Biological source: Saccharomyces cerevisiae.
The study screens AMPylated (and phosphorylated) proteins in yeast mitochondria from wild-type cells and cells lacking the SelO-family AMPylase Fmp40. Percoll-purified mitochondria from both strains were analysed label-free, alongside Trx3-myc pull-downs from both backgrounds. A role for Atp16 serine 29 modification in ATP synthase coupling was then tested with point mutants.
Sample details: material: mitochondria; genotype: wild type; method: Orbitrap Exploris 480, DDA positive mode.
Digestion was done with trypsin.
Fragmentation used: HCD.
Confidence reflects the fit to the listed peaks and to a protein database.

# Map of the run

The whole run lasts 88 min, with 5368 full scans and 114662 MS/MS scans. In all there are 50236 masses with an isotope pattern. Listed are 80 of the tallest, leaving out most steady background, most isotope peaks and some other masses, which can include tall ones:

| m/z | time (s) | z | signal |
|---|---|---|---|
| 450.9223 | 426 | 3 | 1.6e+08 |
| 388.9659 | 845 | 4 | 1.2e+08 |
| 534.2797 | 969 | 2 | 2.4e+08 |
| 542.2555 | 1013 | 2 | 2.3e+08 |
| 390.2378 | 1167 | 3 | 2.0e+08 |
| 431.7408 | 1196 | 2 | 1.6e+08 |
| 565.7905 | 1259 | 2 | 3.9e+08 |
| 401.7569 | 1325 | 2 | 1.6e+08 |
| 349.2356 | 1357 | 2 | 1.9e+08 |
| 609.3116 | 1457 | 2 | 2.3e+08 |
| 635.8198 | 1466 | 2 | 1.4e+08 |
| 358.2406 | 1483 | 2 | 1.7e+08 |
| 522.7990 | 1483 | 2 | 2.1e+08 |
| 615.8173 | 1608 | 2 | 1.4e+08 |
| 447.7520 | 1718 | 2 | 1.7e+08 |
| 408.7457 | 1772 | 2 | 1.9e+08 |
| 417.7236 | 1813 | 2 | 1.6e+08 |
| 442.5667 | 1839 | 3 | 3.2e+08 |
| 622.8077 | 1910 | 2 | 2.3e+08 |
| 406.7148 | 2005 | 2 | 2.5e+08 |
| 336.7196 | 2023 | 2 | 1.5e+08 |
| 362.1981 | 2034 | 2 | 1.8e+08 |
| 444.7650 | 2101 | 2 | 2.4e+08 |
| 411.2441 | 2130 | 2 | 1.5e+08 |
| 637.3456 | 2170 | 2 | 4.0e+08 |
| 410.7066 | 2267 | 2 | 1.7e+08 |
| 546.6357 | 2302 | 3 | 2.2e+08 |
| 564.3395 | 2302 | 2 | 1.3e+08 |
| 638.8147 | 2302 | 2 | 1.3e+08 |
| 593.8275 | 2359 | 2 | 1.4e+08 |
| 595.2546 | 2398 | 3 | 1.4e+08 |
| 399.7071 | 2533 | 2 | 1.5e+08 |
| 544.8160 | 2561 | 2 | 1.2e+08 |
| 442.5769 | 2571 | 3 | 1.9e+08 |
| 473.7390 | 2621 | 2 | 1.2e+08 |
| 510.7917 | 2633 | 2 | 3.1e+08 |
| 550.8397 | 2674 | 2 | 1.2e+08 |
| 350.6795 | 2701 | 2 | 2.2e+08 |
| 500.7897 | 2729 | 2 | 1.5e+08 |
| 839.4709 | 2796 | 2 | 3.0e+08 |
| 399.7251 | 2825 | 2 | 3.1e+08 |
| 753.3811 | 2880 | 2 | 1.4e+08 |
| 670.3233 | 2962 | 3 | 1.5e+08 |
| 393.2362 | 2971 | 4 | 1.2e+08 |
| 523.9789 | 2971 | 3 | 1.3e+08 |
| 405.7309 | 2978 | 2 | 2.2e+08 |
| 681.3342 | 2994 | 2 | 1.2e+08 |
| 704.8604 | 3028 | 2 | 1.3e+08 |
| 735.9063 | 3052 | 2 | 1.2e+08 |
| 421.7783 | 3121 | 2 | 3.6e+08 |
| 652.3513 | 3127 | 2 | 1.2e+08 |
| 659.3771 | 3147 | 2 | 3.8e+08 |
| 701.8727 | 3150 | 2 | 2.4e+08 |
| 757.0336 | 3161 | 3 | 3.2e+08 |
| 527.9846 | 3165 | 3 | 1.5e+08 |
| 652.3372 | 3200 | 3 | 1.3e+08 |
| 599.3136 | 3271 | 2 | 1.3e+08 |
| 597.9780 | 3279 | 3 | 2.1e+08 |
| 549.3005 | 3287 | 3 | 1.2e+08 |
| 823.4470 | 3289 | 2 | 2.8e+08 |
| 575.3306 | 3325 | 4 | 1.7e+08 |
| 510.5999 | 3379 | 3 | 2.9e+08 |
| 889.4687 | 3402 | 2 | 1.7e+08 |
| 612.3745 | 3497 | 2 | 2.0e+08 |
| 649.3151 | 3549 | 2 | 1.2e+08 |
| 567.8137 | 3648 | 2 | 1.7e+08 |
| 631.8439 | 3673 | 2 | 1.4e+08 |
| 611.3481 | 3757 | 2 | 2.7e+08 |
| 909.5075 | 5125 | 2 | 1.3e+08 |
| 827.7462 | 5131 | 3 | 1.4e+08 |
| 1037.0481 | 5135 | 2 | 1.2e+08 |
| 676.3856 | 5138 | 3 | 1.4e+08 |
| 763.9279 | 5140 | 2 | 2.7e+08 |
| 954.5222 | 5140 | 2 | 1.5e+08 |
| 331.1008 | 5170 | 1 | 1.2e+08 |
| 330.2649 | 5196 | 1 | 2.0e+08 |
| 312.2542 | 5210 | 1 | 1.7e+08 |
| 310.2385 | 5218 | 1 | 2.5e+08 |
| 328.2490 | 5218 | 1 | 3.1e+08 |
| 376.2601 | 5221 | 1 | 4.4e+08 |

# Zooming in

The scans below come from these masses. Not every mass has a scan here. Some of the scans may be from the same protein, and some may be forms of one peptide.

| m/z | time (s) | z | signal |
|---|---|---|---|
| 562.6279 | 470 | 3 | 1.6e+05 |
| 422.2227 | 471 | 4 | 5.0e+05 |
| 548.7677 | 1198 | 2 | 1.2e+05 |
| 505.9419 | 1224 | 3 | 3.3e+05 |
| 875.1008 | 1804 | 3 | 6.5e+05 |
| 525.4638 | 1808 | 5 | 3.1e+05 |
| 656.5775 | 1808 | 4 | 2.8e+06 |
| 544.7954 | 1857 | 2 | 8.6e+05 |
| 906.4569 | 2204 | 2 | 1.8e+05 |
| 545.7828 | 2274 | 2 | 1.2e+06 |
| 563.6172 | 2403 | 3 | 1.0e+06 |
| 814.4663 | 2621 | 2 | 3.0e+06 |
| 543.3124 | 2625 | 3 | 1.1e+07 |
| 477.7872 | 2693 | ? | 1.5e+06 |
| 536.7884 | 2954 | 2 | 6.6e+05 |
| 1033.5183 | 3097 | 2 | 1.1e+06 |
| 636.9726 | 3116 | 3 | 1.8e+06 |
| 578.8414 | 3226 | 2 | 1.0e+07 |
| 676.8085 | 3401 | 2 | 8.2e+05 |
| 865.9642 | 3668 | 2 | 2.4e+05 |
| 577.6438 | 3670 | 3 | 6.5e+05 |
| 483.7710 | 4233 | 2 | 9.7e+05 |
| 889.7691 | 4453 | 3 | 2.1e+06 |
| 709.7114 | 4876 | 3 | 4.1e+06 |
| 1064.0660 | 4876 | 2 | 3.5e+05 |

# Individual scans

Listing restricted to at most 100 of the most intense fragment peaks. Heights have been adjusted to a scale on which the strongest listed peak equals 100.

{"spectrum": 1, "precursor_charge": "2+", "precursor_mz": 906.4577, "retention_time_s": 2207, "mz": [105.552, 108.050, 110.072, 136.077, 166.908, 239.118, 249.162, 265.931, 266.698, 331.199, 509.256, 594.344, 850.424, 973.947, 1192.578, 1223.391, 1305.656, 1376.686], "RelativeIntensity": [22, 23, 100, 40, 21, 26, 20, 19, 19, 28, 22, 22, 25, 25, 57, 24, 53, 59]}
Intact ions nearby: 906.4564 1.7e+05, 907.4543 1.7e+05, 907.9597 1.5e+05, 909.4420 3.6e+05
Ions assigned: no ion series assigned
Putative IDs: no peptide assigned

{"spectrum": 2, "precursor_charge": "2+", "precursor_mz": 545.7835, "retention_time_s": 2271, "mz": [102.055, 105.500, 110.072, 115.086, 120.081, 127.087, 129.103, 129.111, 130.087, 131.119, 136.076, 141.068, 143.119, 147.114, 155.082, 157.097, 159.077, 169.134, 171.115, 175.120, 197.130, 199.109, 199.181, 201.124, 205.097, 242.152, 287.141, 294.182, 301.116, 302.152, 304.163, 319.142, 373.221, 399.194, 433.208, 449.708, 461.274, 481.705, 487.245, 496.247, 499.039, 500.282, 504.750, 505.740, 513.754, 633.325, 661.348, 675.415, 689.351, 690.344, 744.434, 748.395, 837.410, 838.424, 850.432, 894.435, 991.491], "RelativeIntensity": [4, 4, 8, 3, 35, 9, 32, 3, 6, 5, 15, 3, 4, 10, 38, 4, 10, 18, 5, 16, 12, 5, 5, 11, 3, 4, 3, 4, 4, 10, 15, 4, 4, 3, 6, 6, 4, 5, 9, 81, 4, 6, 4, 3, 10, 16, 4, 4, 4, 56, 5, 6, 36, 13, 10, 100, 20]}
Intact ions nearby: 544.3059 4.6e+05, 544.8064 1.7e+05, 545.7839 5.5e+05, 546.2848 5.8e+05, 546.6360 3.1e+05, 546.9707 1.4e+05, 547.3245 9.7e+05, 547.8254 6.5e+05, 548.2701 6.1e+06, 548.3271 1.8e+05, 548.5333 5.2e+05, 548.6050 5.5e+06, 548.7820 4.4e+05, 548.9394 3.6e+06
Ions assigned:
Imm-E	102.06
Imm-F	120.08
int. PG-28	127.09
int. PG	155.08
a2	169.13
y1	175.12
b2	197.13
int. SI	201.12
int. GF	205.10
y2-17	287.14
int. PGF	302.15
y2	304.16
y3	433.21
y9-18^2	487.25
y9^2	496.25
y5	633.33
y6	690.34
y7	837.41
y8	894.44
y9	991.49
Putative IDs:
1. VPGFGSIEER [secure]
From: Triacylglycerol lipase 2 (TGL2, P54857)

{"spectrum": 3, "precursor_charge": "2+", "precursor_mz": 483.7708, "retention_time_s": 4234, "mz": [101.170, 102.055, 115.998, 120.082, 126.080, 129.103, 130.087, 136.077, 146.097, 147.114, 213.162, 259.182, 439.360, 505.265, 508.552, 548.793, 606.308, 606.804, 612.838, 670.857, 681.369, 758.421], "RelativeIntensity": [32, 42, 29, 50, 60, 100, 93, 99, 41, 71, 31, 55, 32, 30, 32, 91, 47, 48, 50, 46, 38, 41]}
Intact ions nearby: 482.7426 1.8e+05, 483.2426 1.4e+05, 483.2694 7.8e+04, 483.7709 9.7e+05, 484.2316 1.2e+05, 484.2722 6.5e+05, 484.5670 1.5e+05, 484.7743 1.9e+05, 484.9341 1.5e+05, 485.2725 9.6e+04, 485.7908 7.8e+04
Ions assigned: no ion series assigned
Putative IDs: none found

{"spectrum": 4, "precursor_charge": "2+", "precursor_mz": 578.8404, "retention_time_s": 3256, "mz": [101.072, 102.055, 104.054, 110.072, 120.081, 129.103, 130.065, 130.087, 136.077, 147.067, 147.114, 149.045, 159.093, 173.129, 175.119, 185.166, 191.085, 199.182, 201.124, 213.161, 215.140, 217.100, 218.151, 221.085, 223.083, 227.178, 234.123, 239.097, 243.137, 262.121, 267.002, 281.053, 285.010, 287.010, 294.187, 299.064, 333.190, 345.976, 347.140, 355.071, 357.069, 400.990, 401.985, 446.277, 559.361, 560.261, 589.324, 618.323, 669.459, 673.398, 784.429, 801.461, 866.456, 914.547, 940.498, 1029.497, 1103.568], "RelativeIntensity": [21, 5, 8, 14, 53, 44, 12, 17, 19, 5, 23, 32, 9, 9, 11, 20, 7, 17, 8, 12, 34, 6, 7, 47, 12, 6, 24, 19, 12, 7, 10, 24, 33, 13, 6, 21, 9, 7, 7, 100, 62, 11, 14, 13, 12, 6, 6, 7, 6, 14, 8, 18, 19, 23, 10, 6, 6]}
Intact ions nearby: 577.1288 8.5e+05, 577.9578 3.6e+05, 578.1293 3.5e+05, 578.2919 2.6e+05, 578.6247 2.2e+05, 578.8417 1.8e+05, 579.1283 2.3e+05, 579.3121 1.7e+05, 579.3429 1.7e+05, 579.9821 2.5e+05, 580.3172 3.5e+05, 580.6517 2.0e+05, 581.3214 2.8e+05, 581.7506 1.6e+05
Ions assigned:
Imm-Q	101.07
a1	102.06
y1	175.12
a2	215.14
b2	243.14
y3	333.19
y4	446.28
y5	559.36
y6	673.40
y7-17	784.43
y7	801.46
y8	914.55
Putative IDs:
1. EILQNIISAR [secure]
From: Large ribosomal subunit protein uL1m (MRPL1, Q04599)

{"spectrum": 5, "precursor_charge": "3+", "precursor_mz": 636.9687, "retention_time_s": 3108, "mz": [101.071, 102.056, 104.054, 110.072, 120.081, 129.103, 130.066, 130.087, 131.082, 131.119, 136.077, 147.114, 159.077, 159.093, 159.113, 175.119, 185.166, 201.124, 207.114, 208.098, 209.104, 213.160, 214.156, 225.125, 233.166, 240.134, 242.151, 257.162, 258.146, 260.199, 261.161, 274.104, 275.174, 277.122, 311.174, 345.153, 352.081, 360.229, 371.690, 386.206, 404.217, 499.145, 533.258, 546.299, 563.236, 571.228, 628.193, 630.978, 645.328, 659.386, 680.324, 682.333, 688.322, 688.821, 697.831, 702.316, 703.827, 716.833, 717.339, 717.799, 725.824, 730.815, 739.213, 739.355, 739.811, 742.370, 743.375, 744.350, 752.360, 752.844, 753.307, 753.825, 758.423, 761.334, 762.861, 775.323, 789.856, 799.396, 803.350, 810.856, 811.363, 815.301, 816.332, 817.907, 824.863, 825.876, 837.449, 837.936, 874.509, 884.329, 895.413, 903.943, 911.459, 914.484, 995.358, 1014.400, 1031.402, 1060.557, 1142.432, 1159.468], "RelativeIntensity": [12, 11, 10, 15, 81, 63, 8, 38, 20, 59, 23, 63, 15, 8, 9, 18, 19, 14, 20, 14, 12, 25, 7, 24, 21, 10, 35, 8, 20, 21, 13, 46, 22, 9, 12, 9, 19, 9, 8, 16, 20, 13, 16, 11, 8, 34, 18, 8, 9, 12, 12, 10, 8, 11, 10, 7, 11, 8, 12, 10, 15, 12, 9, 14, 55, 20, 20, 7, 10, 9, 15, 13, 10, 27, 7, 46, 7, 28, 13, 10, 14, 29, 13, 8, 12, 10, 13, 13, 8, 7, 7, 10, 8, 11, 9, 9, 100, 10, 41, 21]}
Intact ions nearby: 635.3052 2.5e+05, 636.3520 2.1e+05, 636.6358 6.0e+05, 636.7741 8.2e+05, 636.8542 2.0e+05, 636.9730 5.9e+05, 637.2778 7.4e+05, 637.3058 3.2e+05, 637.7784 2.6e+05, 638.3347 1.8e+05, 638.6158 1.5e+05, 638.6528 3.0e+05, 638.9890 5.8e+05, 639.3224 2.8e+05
Ions assigned:
Imm-Q	101.07
Imm-E	102.06
Imm-F	120.08
y1-18	129.10
y1-17	130.09
y1	147.11
y2-18	257.16
y2-17	258.15
y2	275.17
y3-18	386.21
y3	404.22
y4	533.26
y5	680.32
b12^2	688.82
b13-18^2	744.35
y15-18^2	895.41
Putative IDs:
1. TPKTQLEN[Deamidated]SDNFEEQK [outside chance]
2. TPKTQLENSDN[Deamidated]FEEQK [outside chance]
3. TPKTQ[Deamidated]LENSDNFEEQK [outside chance]
From: Rho-type GTPase-activating protein 1 (RGA1, P39083), if the peptide is right

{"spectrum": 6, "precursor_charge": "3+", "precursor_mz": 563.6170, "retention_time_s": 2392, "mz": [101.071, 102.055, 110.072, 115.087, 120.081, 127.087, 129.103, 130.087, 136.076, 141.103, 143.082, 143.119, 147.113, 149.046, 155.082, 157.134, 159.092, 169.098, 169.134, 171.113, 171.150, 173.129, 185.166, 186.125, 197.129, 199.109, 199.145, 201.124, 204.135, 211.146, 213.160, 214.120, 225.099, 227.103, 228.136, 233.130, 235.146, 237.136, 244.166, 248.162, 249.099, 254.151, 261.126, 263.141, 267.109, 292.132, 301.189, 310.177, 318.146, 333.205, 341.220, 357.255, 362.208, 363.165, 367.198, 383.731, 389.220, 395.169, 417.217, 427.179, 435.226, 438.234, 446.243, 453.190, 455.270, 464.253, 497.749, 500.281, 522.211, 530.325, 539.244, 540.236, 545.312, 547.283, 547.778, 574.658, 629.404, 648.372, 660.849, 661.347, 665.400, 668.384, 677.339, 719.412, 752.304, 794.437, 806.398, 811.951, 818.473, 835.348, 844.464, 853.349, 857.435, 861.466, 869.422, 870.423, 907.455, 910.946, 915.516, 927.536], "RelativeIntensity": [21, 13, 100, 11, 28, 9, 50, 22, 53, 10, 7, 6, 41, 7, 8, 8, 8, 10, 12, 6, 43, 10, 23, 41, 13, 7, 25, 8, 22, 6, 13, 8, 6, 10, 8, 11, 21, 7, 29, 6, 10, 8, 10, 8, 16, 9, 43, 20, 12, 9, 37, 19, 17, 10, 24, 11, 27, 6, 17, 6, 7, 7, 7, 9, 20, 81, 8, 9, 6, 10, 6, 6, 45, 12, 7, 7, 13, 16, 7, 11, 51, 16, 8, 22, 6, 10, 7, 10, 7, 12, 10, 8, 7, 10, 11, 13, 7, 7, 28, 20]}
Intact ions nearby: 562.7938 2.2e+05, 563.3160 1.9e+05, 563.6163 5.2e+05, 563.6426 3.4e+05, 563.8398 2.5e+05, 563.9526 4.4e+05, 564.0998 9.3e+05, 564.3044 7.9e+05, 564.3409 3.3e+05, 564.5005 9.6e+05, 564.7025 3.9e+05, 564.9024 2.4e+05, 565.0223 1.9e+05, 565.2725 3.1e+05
Ions assigned:
Imm-Q	101.07
a1	102.06
Imm-H	110.07
y1-18	129.10
y1-17	130.09
Imm-Y	136.08
y1	147.11
Imm-W	159.09
y2	244.17
b2-18	249.10
b2	267.11
y3	357.26
int. AYQ	363.17
b7-18^2	427.18
int. TVAY	435.23
b3	453.19
b4-18	522.21
y5	648.37
y6	719.41
b6-18	752.30
y7	818.47
b7-18	853.35
Putative IDs:
1. EHWSETTVAYQLPK [secure]
From: Glycerol-3-phosphate dehydrogenase [NAD(+)] 2, mitochondrial (GPD2, P41911)
Probably mixed in: VVYVPINPPK, charge 2, m/z 563.34; its peaks: b2 199.15, y3 341.22, b3 362.21, y6 665.40, y8 927.54

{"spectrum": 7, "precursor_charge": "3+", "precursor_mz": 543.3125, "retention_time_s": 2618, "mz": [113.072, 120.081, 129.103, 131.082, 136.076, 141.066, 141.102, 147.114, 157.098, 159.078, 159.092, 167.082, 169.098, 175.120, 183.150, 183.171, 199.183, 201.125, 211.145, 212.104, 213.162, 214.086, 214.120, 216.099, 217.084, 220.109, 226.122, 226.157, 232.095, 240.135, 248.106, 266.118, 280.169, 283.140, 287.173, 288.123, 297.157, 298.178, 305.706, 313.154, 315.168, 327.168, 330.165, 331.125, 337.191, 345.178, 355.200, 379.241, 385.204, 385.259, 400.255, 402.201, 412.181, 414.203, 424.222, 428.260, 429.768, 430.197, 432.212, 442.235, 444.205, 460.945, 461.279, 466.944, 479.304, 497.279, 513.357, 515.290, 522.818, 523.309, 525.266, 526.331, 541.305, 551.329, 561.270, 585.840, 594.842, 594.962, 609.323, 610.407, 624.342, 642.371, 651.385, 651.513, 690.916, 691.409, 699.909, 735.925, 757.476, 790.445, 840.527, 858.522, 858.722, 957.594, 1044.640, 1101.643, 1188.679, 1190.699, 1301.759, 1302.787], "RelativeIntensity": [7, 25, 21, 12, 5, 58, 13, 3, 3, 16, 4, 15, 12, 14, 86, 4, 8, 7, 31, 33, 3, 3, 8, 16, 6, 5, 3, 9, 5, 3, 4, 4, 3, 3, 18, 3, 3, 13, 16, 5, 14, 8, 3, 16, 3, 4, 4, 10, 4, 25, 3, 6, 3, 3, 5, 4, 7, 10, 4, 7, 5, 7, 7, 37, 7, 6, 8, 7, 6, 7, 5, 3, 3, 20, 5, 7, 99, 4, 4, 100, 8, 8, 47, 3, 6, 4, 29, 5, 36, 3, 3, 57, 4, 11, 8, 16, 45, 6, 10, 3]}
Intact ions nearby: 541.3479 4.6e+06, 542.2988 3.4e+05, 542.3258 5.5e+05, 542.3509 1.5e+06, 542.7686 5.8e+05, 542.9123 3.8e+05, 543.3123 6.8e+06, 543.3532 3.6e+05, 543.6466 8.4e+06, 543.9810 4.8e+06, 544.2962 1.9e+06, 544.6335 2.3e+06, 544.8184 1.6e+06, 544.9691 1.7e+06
Ions assigned:
Imm-F	120.08
a2	131.08
b2-18	141.07
int. AP-28	141.10
b2	159.08
int. AP	169.10
y1	175.12
int. PL-28	183.15
int. LS	201.13
int. PL	211.15
b3-18	212.10
int. PK	226.16
int. SGS	232.10
int. PLS-18	280.17
int. PLS	298.18
y5^2	305.71
b4	327.17
int. LSGS	345.18
int. PLSG	355.20
y6^2	379.24
y3	385.26
y7^2	429.77
int. PLSGS	442.24
y13^3	466.94
y8^2	479.30
y4	513.36
y9^2	522.82
int. PLSGSV	541.31
y10^2	551.33
y11-18^2	585.84
y11^2	594.84
y5	610.41
y12-18^2	642.37
y12^2	651.39
y13-18^2	690.92
y13-17^2	691.41
y13^2	699.91
y6	757.48
y7-18	840.53
y7	858.52
y8	957.59
y9	1044.64
y10	1101.64
y11	1188.68
y12	1301.76
Putative IDs:
1. GTAPLSGSVTFPKPLR [secure]
From: Large ribosomal subunit protein uL1m (MRPL1, Q04599)

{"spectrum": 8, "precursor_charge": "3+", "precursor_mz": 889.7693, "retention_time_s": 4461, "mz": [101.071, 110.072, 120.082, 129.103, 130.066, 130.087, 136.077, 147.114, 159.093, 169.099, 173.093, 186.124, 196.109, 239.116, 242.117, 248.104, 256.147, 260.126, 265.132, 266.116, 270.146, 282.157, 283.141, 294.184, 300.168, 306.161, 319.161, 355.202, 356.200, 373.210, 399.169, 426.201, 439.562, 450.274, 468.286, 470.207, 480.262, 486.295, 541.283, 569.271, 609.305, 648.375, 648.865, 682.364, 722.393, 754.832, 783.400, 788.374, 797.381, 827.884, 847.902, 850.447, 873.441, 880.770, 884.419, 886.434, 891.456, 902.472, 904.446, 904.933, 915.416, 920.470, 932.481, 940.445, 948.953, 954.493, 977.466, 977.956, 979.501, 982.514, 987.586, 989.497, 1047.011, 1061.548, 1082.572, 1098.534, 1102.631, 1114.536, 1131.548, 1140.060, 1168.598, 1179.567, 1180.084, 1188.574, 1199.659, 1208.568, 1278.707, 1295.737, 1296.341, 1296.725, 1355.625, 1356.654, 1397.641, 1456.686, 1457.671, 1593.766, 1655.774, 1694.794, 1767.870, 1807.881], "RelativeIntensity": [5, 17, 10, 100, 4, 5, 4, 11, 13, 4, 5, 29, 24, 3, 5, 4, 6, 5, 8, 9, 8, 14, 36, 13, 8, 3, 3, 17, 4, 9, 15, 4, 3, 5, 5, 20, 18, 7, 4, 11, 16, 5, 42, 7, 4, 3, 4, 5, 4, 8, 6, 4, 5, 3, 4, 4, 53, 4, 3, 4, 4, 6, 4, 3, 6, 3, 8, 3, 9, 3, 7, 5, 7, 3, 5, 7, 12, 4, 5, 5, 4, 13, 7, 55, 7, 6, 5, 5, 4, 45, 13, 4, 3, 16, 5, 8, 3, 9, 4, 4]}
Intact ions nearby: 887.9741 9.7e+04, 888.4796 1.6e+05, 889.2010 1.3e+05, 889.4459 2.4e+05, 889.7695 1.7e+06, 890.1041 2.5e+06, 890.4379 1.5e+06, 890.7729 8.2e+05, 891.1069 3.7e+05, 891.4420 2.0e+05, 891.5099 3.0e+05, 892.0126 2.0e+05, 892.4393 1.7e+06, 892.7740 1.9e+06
Ions assigned: no ion series assigned
Putative IDs: no confident match

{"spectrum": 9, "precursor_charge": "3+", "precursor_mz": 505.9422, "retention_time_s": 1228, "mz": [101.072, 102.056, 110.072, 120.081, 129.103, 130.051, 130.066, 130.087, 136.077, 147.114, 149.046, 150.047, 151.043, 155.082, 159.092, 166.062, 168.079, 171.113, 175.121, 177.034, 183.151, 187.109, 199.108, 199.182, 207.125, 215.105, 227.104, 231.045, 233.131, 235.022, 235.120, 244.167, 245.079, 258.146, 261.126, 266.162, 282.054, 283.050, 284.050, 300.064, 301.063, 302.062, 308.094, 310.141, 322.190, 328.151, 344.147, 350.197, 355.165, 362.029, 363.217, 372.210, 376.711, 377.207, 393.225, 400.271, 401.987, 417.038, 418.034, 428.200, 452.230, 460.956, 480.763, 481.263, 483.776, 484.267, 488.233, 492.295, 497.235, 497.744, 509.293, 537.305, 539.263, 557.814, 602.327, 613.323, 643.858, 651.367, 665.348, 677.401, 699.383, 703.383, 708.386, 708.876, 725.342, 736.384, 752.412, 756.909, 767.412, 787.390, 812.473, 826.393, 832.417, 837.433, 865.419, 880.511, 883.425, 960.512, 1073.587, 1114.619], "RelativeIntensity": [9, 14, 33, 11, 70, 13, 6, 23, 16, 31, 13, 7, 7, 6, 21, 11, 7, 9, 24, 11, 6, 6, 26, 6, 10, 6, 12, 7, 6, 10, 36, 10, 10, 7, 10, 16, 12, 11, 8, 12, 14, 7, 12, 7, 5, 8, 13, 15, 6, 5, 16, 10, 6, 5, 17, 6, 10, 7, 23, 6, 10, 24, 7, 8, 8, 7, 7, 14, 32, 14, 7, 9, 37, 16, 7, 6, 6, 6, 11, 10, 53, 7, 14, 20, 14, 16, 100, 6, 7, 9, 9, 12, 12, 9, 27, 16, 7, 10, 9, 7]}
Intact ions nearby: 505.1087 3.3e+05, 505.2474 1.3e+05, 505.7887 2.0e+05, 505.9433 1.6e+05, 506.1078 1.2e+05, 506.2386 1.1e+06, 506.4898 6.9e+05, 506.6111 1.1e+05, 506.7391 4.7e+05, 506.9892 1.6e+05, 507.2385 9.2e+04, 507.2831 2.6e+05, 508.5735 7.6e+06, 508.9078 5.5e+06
Ions assigned:
Imm-E	102.06
y1	175.12
a2	187.11
b2	215.11
b3	344.15
y8^2	480.76
y8^2 iso1	481.26
y9^2	537.31
y11^2	651.37
y6	703.38
y12^2	708.88
y7	832.42
y8	960.51
y9	1073.59
Putative IDs:
1. VDEVIKEAEEAKR [probable]
From: Biotin synthase, mitochondrial (BIO2, P32451)

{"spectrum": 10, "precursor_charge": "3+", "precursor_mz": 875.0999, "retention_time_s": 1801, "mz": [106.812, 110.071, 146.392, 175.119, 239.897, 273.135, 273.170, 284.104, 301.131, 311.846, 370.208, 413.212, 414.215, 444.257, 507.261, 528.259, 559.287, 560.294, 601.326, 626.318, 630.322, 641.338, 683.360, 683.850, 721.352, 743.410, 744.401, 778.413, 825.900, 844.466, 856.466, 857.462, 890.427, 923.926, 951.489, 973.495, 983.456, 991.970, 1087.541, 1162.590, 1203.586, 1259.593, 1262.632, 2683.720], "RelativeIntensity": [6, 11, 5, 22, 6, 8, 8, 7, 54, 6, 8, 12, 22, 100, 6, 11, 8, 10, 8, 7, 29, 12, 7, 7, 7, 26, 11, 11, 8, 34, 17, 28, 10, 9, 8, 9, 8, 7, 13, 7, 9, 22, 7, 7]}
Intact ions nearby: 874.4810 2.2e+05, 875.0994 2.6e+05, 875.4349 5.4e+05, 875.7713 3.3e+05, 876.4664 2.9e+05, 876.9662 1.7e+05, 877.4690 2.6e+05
Ions assigned:
Imm-H	110.07
y1	175.12
a2	273.14
b2	301.13
b3	414.22
y4	444.26
b4	528.26
y5	559.29
b10^2	626.32
y6	630.32
b5	641.34
y7	743.41
b6	778.41
b14^2	825.90
y8	844.47
b15^2	890.43
y9	973.50
y18-17^2	983.46
y18^2	991.97
y10	1087.54
y12	1259.59
Putative IDs:
1. YHLNIHKDTELGDNETIADPTAR [secure]
From: Mitochondrial zinc maintenance protein 1, mitochondrial (MZM1, Q03429)

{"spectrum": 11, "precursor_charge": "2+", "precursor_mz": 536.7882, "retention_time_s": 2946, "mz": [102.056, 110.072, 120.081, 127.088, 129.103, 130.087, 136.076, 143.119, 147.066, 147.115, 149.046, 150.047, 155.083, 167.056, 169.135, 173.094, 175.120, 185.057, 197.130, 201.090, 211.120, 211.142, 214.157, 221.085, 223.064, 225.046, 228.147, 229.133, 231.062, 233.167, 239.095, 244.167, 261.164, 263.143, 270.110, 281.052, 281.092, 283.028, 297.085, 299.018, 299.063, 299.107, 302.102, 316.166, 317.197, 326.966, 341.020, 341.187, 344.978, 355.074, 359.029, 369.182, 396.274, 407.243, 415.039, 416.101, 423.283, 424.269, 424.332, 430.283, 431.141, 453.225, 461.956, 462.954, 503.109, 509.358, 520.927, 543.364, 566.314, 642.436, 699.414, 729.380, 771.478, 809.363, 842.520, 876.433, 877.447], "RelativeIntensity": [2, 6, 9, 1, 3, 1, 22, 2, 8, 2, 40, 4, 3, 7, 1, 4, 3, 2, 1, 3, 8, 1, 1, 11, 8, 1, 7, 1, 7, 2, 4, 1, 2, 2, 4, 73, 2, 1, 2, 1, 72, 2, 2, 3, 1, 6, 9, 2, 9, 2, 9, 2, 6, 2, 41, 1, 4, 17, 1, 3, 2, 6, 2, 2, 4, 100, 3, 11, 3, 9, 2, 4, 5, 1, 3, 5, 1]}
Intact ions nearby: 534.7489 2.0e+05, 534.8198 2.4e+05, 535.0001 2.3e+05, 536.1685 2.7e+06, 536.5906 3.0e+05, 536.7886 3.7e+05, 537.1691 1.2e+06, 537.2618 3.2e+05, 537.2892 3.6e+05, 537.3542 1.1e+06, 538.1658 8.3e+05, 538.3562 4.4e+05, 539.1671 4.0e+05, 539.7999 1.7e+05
Ions assigned:
Imm-E	102.06
y1	175.12
y2-18	228.15
y2-17	229.13
b2	231.06
b3	302.10
y3	317.20
y4	430.28
b4	431.14
y5	543.36
y6	642.44
y7	771.48
y8	842.52
Putative IDs:
1. N[Deamidated]DAEVLLAAR [probable]
From: Mitochondrial zinc maintenance protein 1, mitochondrial (MZM1, Q03429)

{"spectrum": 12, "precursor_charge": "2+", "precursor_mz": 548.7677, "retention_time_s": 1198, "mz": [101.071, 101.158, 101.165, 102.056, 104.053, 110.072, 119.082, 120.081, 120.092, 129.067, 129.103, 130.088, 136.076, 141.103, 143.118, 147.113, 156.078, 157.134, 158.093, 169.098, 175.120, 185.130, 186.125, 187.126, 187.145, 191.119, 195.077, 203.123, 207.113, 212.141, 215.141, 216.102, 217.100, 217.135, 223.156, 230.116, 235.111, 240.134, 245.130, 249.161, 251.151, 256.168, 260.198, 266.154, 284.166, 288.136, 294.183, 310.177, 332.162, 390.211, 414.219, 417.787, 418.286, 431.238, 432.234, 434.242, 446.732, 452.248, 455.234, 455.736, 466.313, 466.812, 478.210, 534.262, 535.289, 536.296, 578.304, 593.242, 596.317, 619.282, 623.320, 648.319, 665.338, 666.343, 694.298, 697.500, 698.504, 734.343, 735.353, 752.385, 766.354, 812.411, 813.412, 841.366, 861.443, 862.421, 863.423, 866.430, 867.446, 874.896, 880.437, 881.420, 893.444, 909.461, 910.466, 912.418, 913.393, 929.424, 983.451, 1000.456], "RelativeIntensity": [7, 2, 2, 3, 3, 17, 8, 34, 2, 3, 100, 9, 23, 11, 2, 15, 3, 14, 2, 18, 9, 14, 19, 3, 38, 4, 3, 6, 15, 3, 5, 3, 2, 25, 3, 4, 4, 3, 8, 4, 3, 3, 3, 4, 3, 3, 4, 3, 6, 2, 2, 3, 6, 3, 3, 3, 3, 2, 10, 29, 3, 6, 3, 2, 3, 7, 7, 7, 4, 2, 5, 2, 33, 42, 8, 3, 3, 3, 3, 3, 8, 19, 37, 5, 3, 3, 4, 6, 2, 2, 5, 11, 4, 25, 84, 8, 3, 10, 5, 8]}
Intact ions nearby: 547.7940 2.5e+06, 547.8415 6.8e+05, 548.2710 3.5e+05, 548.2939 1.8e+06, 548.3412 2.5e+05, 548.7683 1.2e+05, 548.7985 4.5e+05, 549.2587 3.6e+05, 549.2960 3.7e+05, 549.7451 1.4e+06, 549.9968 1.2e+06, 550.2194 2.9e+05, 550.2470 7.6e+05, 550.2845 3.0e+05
Ions assigned:
Imm-E	102.06
Imm-F	120.08
y1-18	129.10
y1-17	130.09
y1	147.11
a2	157.13
b2	185.13
b3	256.17
y4	478.21
y5	593.24
y6	694.30
b7	734.34
y7	841.37
y8	912.42
y9	983.45
Putative IDs:
1. IAAFTN[Deamidated]DESK [probable]
From: Large ribosomal subunit protein uL1m (MRPL1, Q04599)

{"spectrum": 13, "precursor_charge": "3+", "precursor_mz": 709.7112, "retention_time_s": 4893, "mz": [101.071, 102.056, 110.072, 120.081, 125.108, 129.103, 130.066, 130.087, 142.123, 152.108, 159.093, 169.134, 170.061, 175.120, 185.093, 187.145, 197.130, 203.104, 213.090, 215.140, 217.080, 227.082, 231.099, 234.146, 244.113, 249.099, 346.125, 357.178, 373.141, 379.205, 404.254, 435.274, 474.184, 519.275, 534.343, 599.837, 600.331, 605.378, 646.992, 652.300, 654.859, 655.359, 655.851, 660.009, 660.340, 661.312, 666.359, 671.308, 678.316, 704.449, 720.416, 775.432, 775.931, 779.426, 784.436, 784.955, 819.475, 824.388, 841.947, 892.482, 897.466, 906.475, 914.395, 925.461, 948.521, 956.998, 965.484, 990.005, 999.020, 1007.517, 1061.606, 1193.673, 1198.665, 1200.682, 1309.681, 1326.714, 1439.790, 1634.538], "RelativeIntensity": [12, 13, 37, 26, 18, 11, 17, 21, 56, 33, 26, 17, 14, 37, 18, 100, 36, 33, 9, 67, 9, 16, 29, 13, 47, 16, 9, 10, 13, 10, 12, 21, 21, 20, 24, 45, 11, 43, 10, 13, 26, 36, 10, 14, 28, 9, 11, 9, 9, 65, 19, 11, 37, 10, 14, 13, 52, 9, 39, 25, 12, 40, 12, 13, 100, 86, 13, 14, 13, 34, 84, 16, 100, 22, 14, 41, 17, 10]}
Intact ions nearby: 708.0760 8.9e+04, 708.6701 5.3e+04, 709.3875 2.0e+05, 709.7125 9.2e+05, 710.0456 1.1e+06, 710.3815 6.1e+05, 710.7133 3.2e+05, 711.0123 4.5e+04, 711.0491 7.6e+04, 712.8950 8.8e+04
Ions assigned:
Imm-Q	101.07
Imm-E	102.06
Imm-H	110.07
Imm-F	120.08
y1	175.12
int. TT-18	185.09
a2	187.15
b2-18	197.13
int. TT	203.10
int. TE-18	213.09
b2	215.14
int. TE	231.10
int. TED	346.13
int. DQI	357.18
y3	435.27
int. TEDQ	474.18
y4	534.34
y10^2	599.84
y5	605.38
y11-18^2	654.86
y11-17^2	655.36
y6	704.45
y13-18^2	775.43
y13-17^2	775.93
y13^2	784.44
y7	819.48
y14^2	841.95
y15-18^2	897.47
y15^2	906.48
y8	948.52
y16^2	957.00
y17^2	1007.52
y9	1061.61
y10	1198.67
y11	1326.71
Putative IDs:
1. LTTEDQIQHLEDVAVFLR [secure]
From: Mitochondrial zinc maintenance protein 1, mitochondrial (MZM1, Q03429)

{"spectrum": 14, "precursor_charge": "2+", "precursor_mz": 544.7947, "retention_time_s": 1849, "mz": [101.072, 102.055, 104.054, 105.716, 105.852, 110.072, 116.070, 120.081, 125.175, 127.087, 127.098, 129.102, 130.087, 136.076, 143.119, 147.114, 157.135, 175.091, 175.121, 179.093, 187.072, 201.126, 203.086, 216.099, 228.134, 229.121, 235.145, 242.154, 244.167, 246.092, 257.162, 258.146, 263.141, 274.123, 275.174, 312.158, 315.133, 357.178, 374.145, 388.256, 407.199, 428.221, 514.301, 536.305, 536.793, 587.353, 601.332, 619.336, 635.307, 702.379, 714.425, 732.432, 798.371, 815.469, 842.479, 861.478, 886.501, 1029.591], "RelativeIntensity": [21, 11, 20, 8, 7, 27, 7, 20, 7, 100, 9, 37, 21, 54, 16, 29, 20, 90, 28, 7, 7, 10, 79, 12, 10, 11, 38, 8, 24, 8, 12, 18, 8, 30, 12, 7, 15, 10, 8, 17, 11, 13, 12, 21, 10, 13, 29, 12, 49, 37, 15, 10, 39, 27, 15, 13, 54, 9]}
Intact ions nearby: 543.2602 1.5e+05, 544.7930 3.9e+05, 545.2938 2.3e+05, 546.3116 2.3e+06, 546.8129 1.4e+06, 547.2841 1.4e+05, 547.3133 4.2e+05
Ions assigned:
Imm-Q	101.07
Imm-M	104.05
y1-18	129.10
y1-17	130.09
y1	147.11
a2	175.09
b2	203.09
y2-18	257.16
y2-17	258.15
b3	274.12
y2	275.17
int. DAQ	315.13
y3	388.26
y5	587.35
y6	702.38
y7	815.47
y8	886.50
Putative IDs:
1. AMALDAQLQK [secure]
From: Triacylglycerol lipase 2 (TGL2, P54857)

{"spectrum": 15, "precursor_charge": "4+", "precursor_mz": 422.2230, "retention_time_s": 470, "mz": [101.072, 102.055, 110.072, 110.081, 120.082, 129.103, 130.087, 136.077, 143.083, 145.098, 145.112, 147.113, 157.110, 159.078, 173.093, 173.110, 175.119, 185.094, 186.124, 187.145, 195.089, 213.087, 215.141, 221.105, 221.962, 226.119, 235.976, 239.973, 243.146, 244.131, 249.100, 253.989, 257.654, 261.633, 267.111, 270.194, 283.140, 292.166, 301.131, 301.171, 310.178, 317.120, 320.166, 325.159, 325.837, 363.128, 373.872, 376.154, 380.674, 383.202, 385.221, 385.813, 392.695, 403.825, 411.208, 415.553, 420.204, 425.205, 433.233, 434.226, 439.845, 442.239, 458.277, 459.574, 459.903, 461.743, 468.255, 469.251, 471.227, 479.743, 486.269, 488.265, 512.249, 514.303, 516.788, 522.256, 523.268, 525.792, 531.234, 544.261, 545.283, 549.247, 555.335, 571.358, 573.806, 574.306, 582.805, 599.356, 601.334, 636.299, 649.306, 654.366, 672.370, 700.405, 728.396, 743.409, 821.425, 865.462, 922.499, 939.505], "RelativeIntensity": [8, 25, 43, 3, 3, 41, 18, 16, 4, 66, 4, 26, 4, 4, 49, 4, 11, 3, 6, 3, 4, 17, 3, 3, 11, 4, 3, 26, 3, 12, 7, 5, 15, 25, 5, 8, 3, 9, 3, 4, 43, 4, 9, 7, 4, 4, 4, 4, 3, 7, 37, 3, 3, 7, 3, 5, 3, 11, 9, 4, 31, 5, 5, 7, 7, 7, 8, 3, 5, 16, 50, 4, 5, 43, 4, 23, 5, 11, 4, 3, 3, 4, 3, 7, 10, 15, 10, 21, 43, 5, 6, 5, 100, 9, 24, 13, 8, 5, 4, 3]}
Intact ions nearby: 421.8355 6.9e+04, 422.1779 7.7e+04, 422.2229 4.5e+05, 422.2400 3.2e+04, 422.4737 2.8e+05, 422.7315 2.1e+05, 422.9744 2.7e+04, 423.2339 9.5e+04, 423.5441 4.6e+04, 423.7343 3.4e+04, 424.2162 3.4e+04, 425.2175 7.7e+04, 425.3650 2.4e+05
Ions assigned:
Imm-E	102.06
Imm-H	110.07
y1-18	129.10
y1-17	130.09
Imm-Y	136.08
y1	147.11
y4^2	261.63
b2	270.19
y2-18	292.17
y2	310.18
y8^3	320.17
int. PDY	376.15
b3	385.22
y7^2	411.21
y3	425.21
b7^2	433.23
a4	458.28
b12^3	459.57
b8^2	461.74
b4-18	468.26
y8-17^2	471.23
y8^2	479.74
b4	486.27
b9-18^2	516.79
y4	522.26
b9^2	525.79
y9^2	544.26
a5	571.36
b10-18^2	573.81
b10-17^2	574.31
b10^2	582.81
b5	599.36
y5	636.30
a6	700.41
b6	728.40
y7	821.43
b7	865.46
Putative IDs:
1. RLDTLEHGKNPDYK [secure]
From: Protein FMP16, mitochondrial (FMP16, Q12497)
Probably mixed in: TAASPIER, charge 2, m/z 422.73; its peaks: b2 173.09, y1 175.12, b3 244.13, y4 514.30, y5 601.33, y6 672.37, y7 743.41

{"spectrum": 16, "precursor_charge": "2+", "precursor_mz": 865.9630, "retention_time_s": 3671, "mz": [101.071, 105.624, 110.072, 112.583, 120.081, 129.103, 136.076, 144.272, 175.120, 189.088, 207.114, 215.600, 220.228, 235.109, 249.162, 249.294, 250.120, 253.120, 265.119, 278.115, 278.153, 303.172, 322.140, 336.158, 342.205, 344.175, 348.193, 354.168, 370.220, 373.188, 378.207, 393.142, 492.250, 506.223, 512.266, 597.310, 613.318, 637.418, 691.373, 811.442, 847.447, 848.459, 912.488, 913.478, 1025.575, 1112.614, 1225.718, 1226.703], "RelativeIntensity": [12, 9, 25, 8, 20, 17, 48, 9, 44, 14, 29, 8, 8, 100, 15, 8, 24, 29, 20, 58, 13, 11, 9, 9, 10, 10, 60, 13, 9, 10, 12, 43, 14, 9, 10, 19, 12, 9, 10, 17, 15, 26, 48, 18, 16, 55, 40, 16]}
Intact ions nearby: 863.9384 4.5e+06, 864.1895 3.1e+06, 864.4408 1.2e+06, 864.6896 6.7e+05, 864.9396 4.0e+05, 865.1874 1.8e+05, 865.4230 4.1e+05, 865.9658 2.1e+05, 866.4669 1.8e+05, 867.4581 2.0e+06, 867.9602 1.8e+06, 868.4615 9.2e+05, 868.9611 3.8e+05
Ions assigned:
Imm-H	110.07
Imm-Y	136.08
y1	175.12
a2	250.12
b2	278.12
int. DIL	342.21
b3	393.14
b4	506.22
y5	597.31
y7	811.44
y8	912.49
y9	1025.58
y10	1112.61
Putative IDs:
1. NYDILSLTTISTPHR [secure]
From: Triacylglycerol lipase 2 (TGL2, P54857)

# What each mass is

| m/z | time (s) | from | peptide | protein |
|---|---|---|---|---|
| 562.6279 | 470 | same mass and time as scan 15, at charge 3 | RLDTLEHGKNPDYK | FMP16 |
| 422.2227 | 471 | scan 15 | RLDTLEHGKNPDYK | FMP16 |
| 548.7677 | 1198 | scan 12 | IAAFTN[Deamidated]DESK | MRPL1 |
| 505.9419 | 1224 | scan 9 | VDEVIKEAEEAKR | BIO2 |
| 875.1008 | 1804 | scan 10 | YHLNIHKDTELGDNETIADPTAR | MZM1 |
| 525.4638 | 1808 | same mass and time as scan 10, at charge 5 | YHLNIHKDTELGDNETIADPTAR | MZM1 |
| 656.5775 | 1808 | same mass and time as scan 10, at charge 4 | YHLNIHKDTELGDNETIADPTAR | MZM1 |
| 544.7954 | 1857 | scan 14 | AMALDAQLQK | TGL2 |
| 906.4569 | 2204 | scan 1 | unknown | - |
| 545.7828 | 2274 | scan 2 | VPGFGSIEER | TGL2 |
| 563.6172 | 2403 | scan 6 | EHWSETTVAYQLPK | GPD2 |
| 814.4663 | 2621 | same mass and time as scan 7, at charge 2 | GTAPLSGSVTFPKPLR | MRPL1 |
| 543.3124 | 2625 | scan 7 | GTAPLSGSVTFPKPLR | MRPL1 |
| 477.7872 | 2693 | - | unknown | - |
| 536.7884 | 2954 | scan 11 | N[Deamidated]DAEVLLAAR | MZM1 |
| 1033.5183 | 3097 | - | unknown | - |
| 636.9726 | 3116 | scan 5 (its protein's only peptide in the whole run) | TPKTQLEN[Deamidated]SDNFEEQK (only a guess) | RGA1, if the peptide is right (rests on one peptide) |
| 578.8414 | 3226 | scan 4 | EILQNIISAR | MRPL1 |
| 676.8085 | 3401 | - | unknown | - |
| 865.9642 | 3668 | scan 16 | NYDILSLTTISTPHR | TGL2 |
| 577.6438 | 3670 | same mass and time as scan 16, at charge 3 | NYDILSLTTISTPHR | TGL2 |
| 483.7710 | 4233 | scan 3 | unknown | - |
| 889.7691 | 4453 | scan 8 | unknown | - |
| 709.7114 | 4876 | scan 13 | LTTEDQIQHLEDVAVFLR | MZM1 |
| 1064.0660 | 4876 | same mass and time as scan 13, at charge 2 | LTTEDQIQHLEDVAVFLR | MZM1 |

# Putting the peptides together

- Scans 2, 14 and 16: 3 peptides of Triacylglycerol lipase 2 (TGL2, P54857). These scans cover residues 105-124 and 161-175 of its 326 residues.
- Scans 4, 7 and 12: 3 peptides of Large ribosomal subunit protein uL1m (MRPL1, Q04599). These scans cover residues 109-124, 128-137 and 240-249 of its 285 residues.
- Scans 10, 11 and 13: 3 peptides of Mitochondrial zinc maintenance protein 1, mitochondrial (MZM1, Q03429). These scans cover residues 24-33, 48-65 and 84-106 of its 123 residues.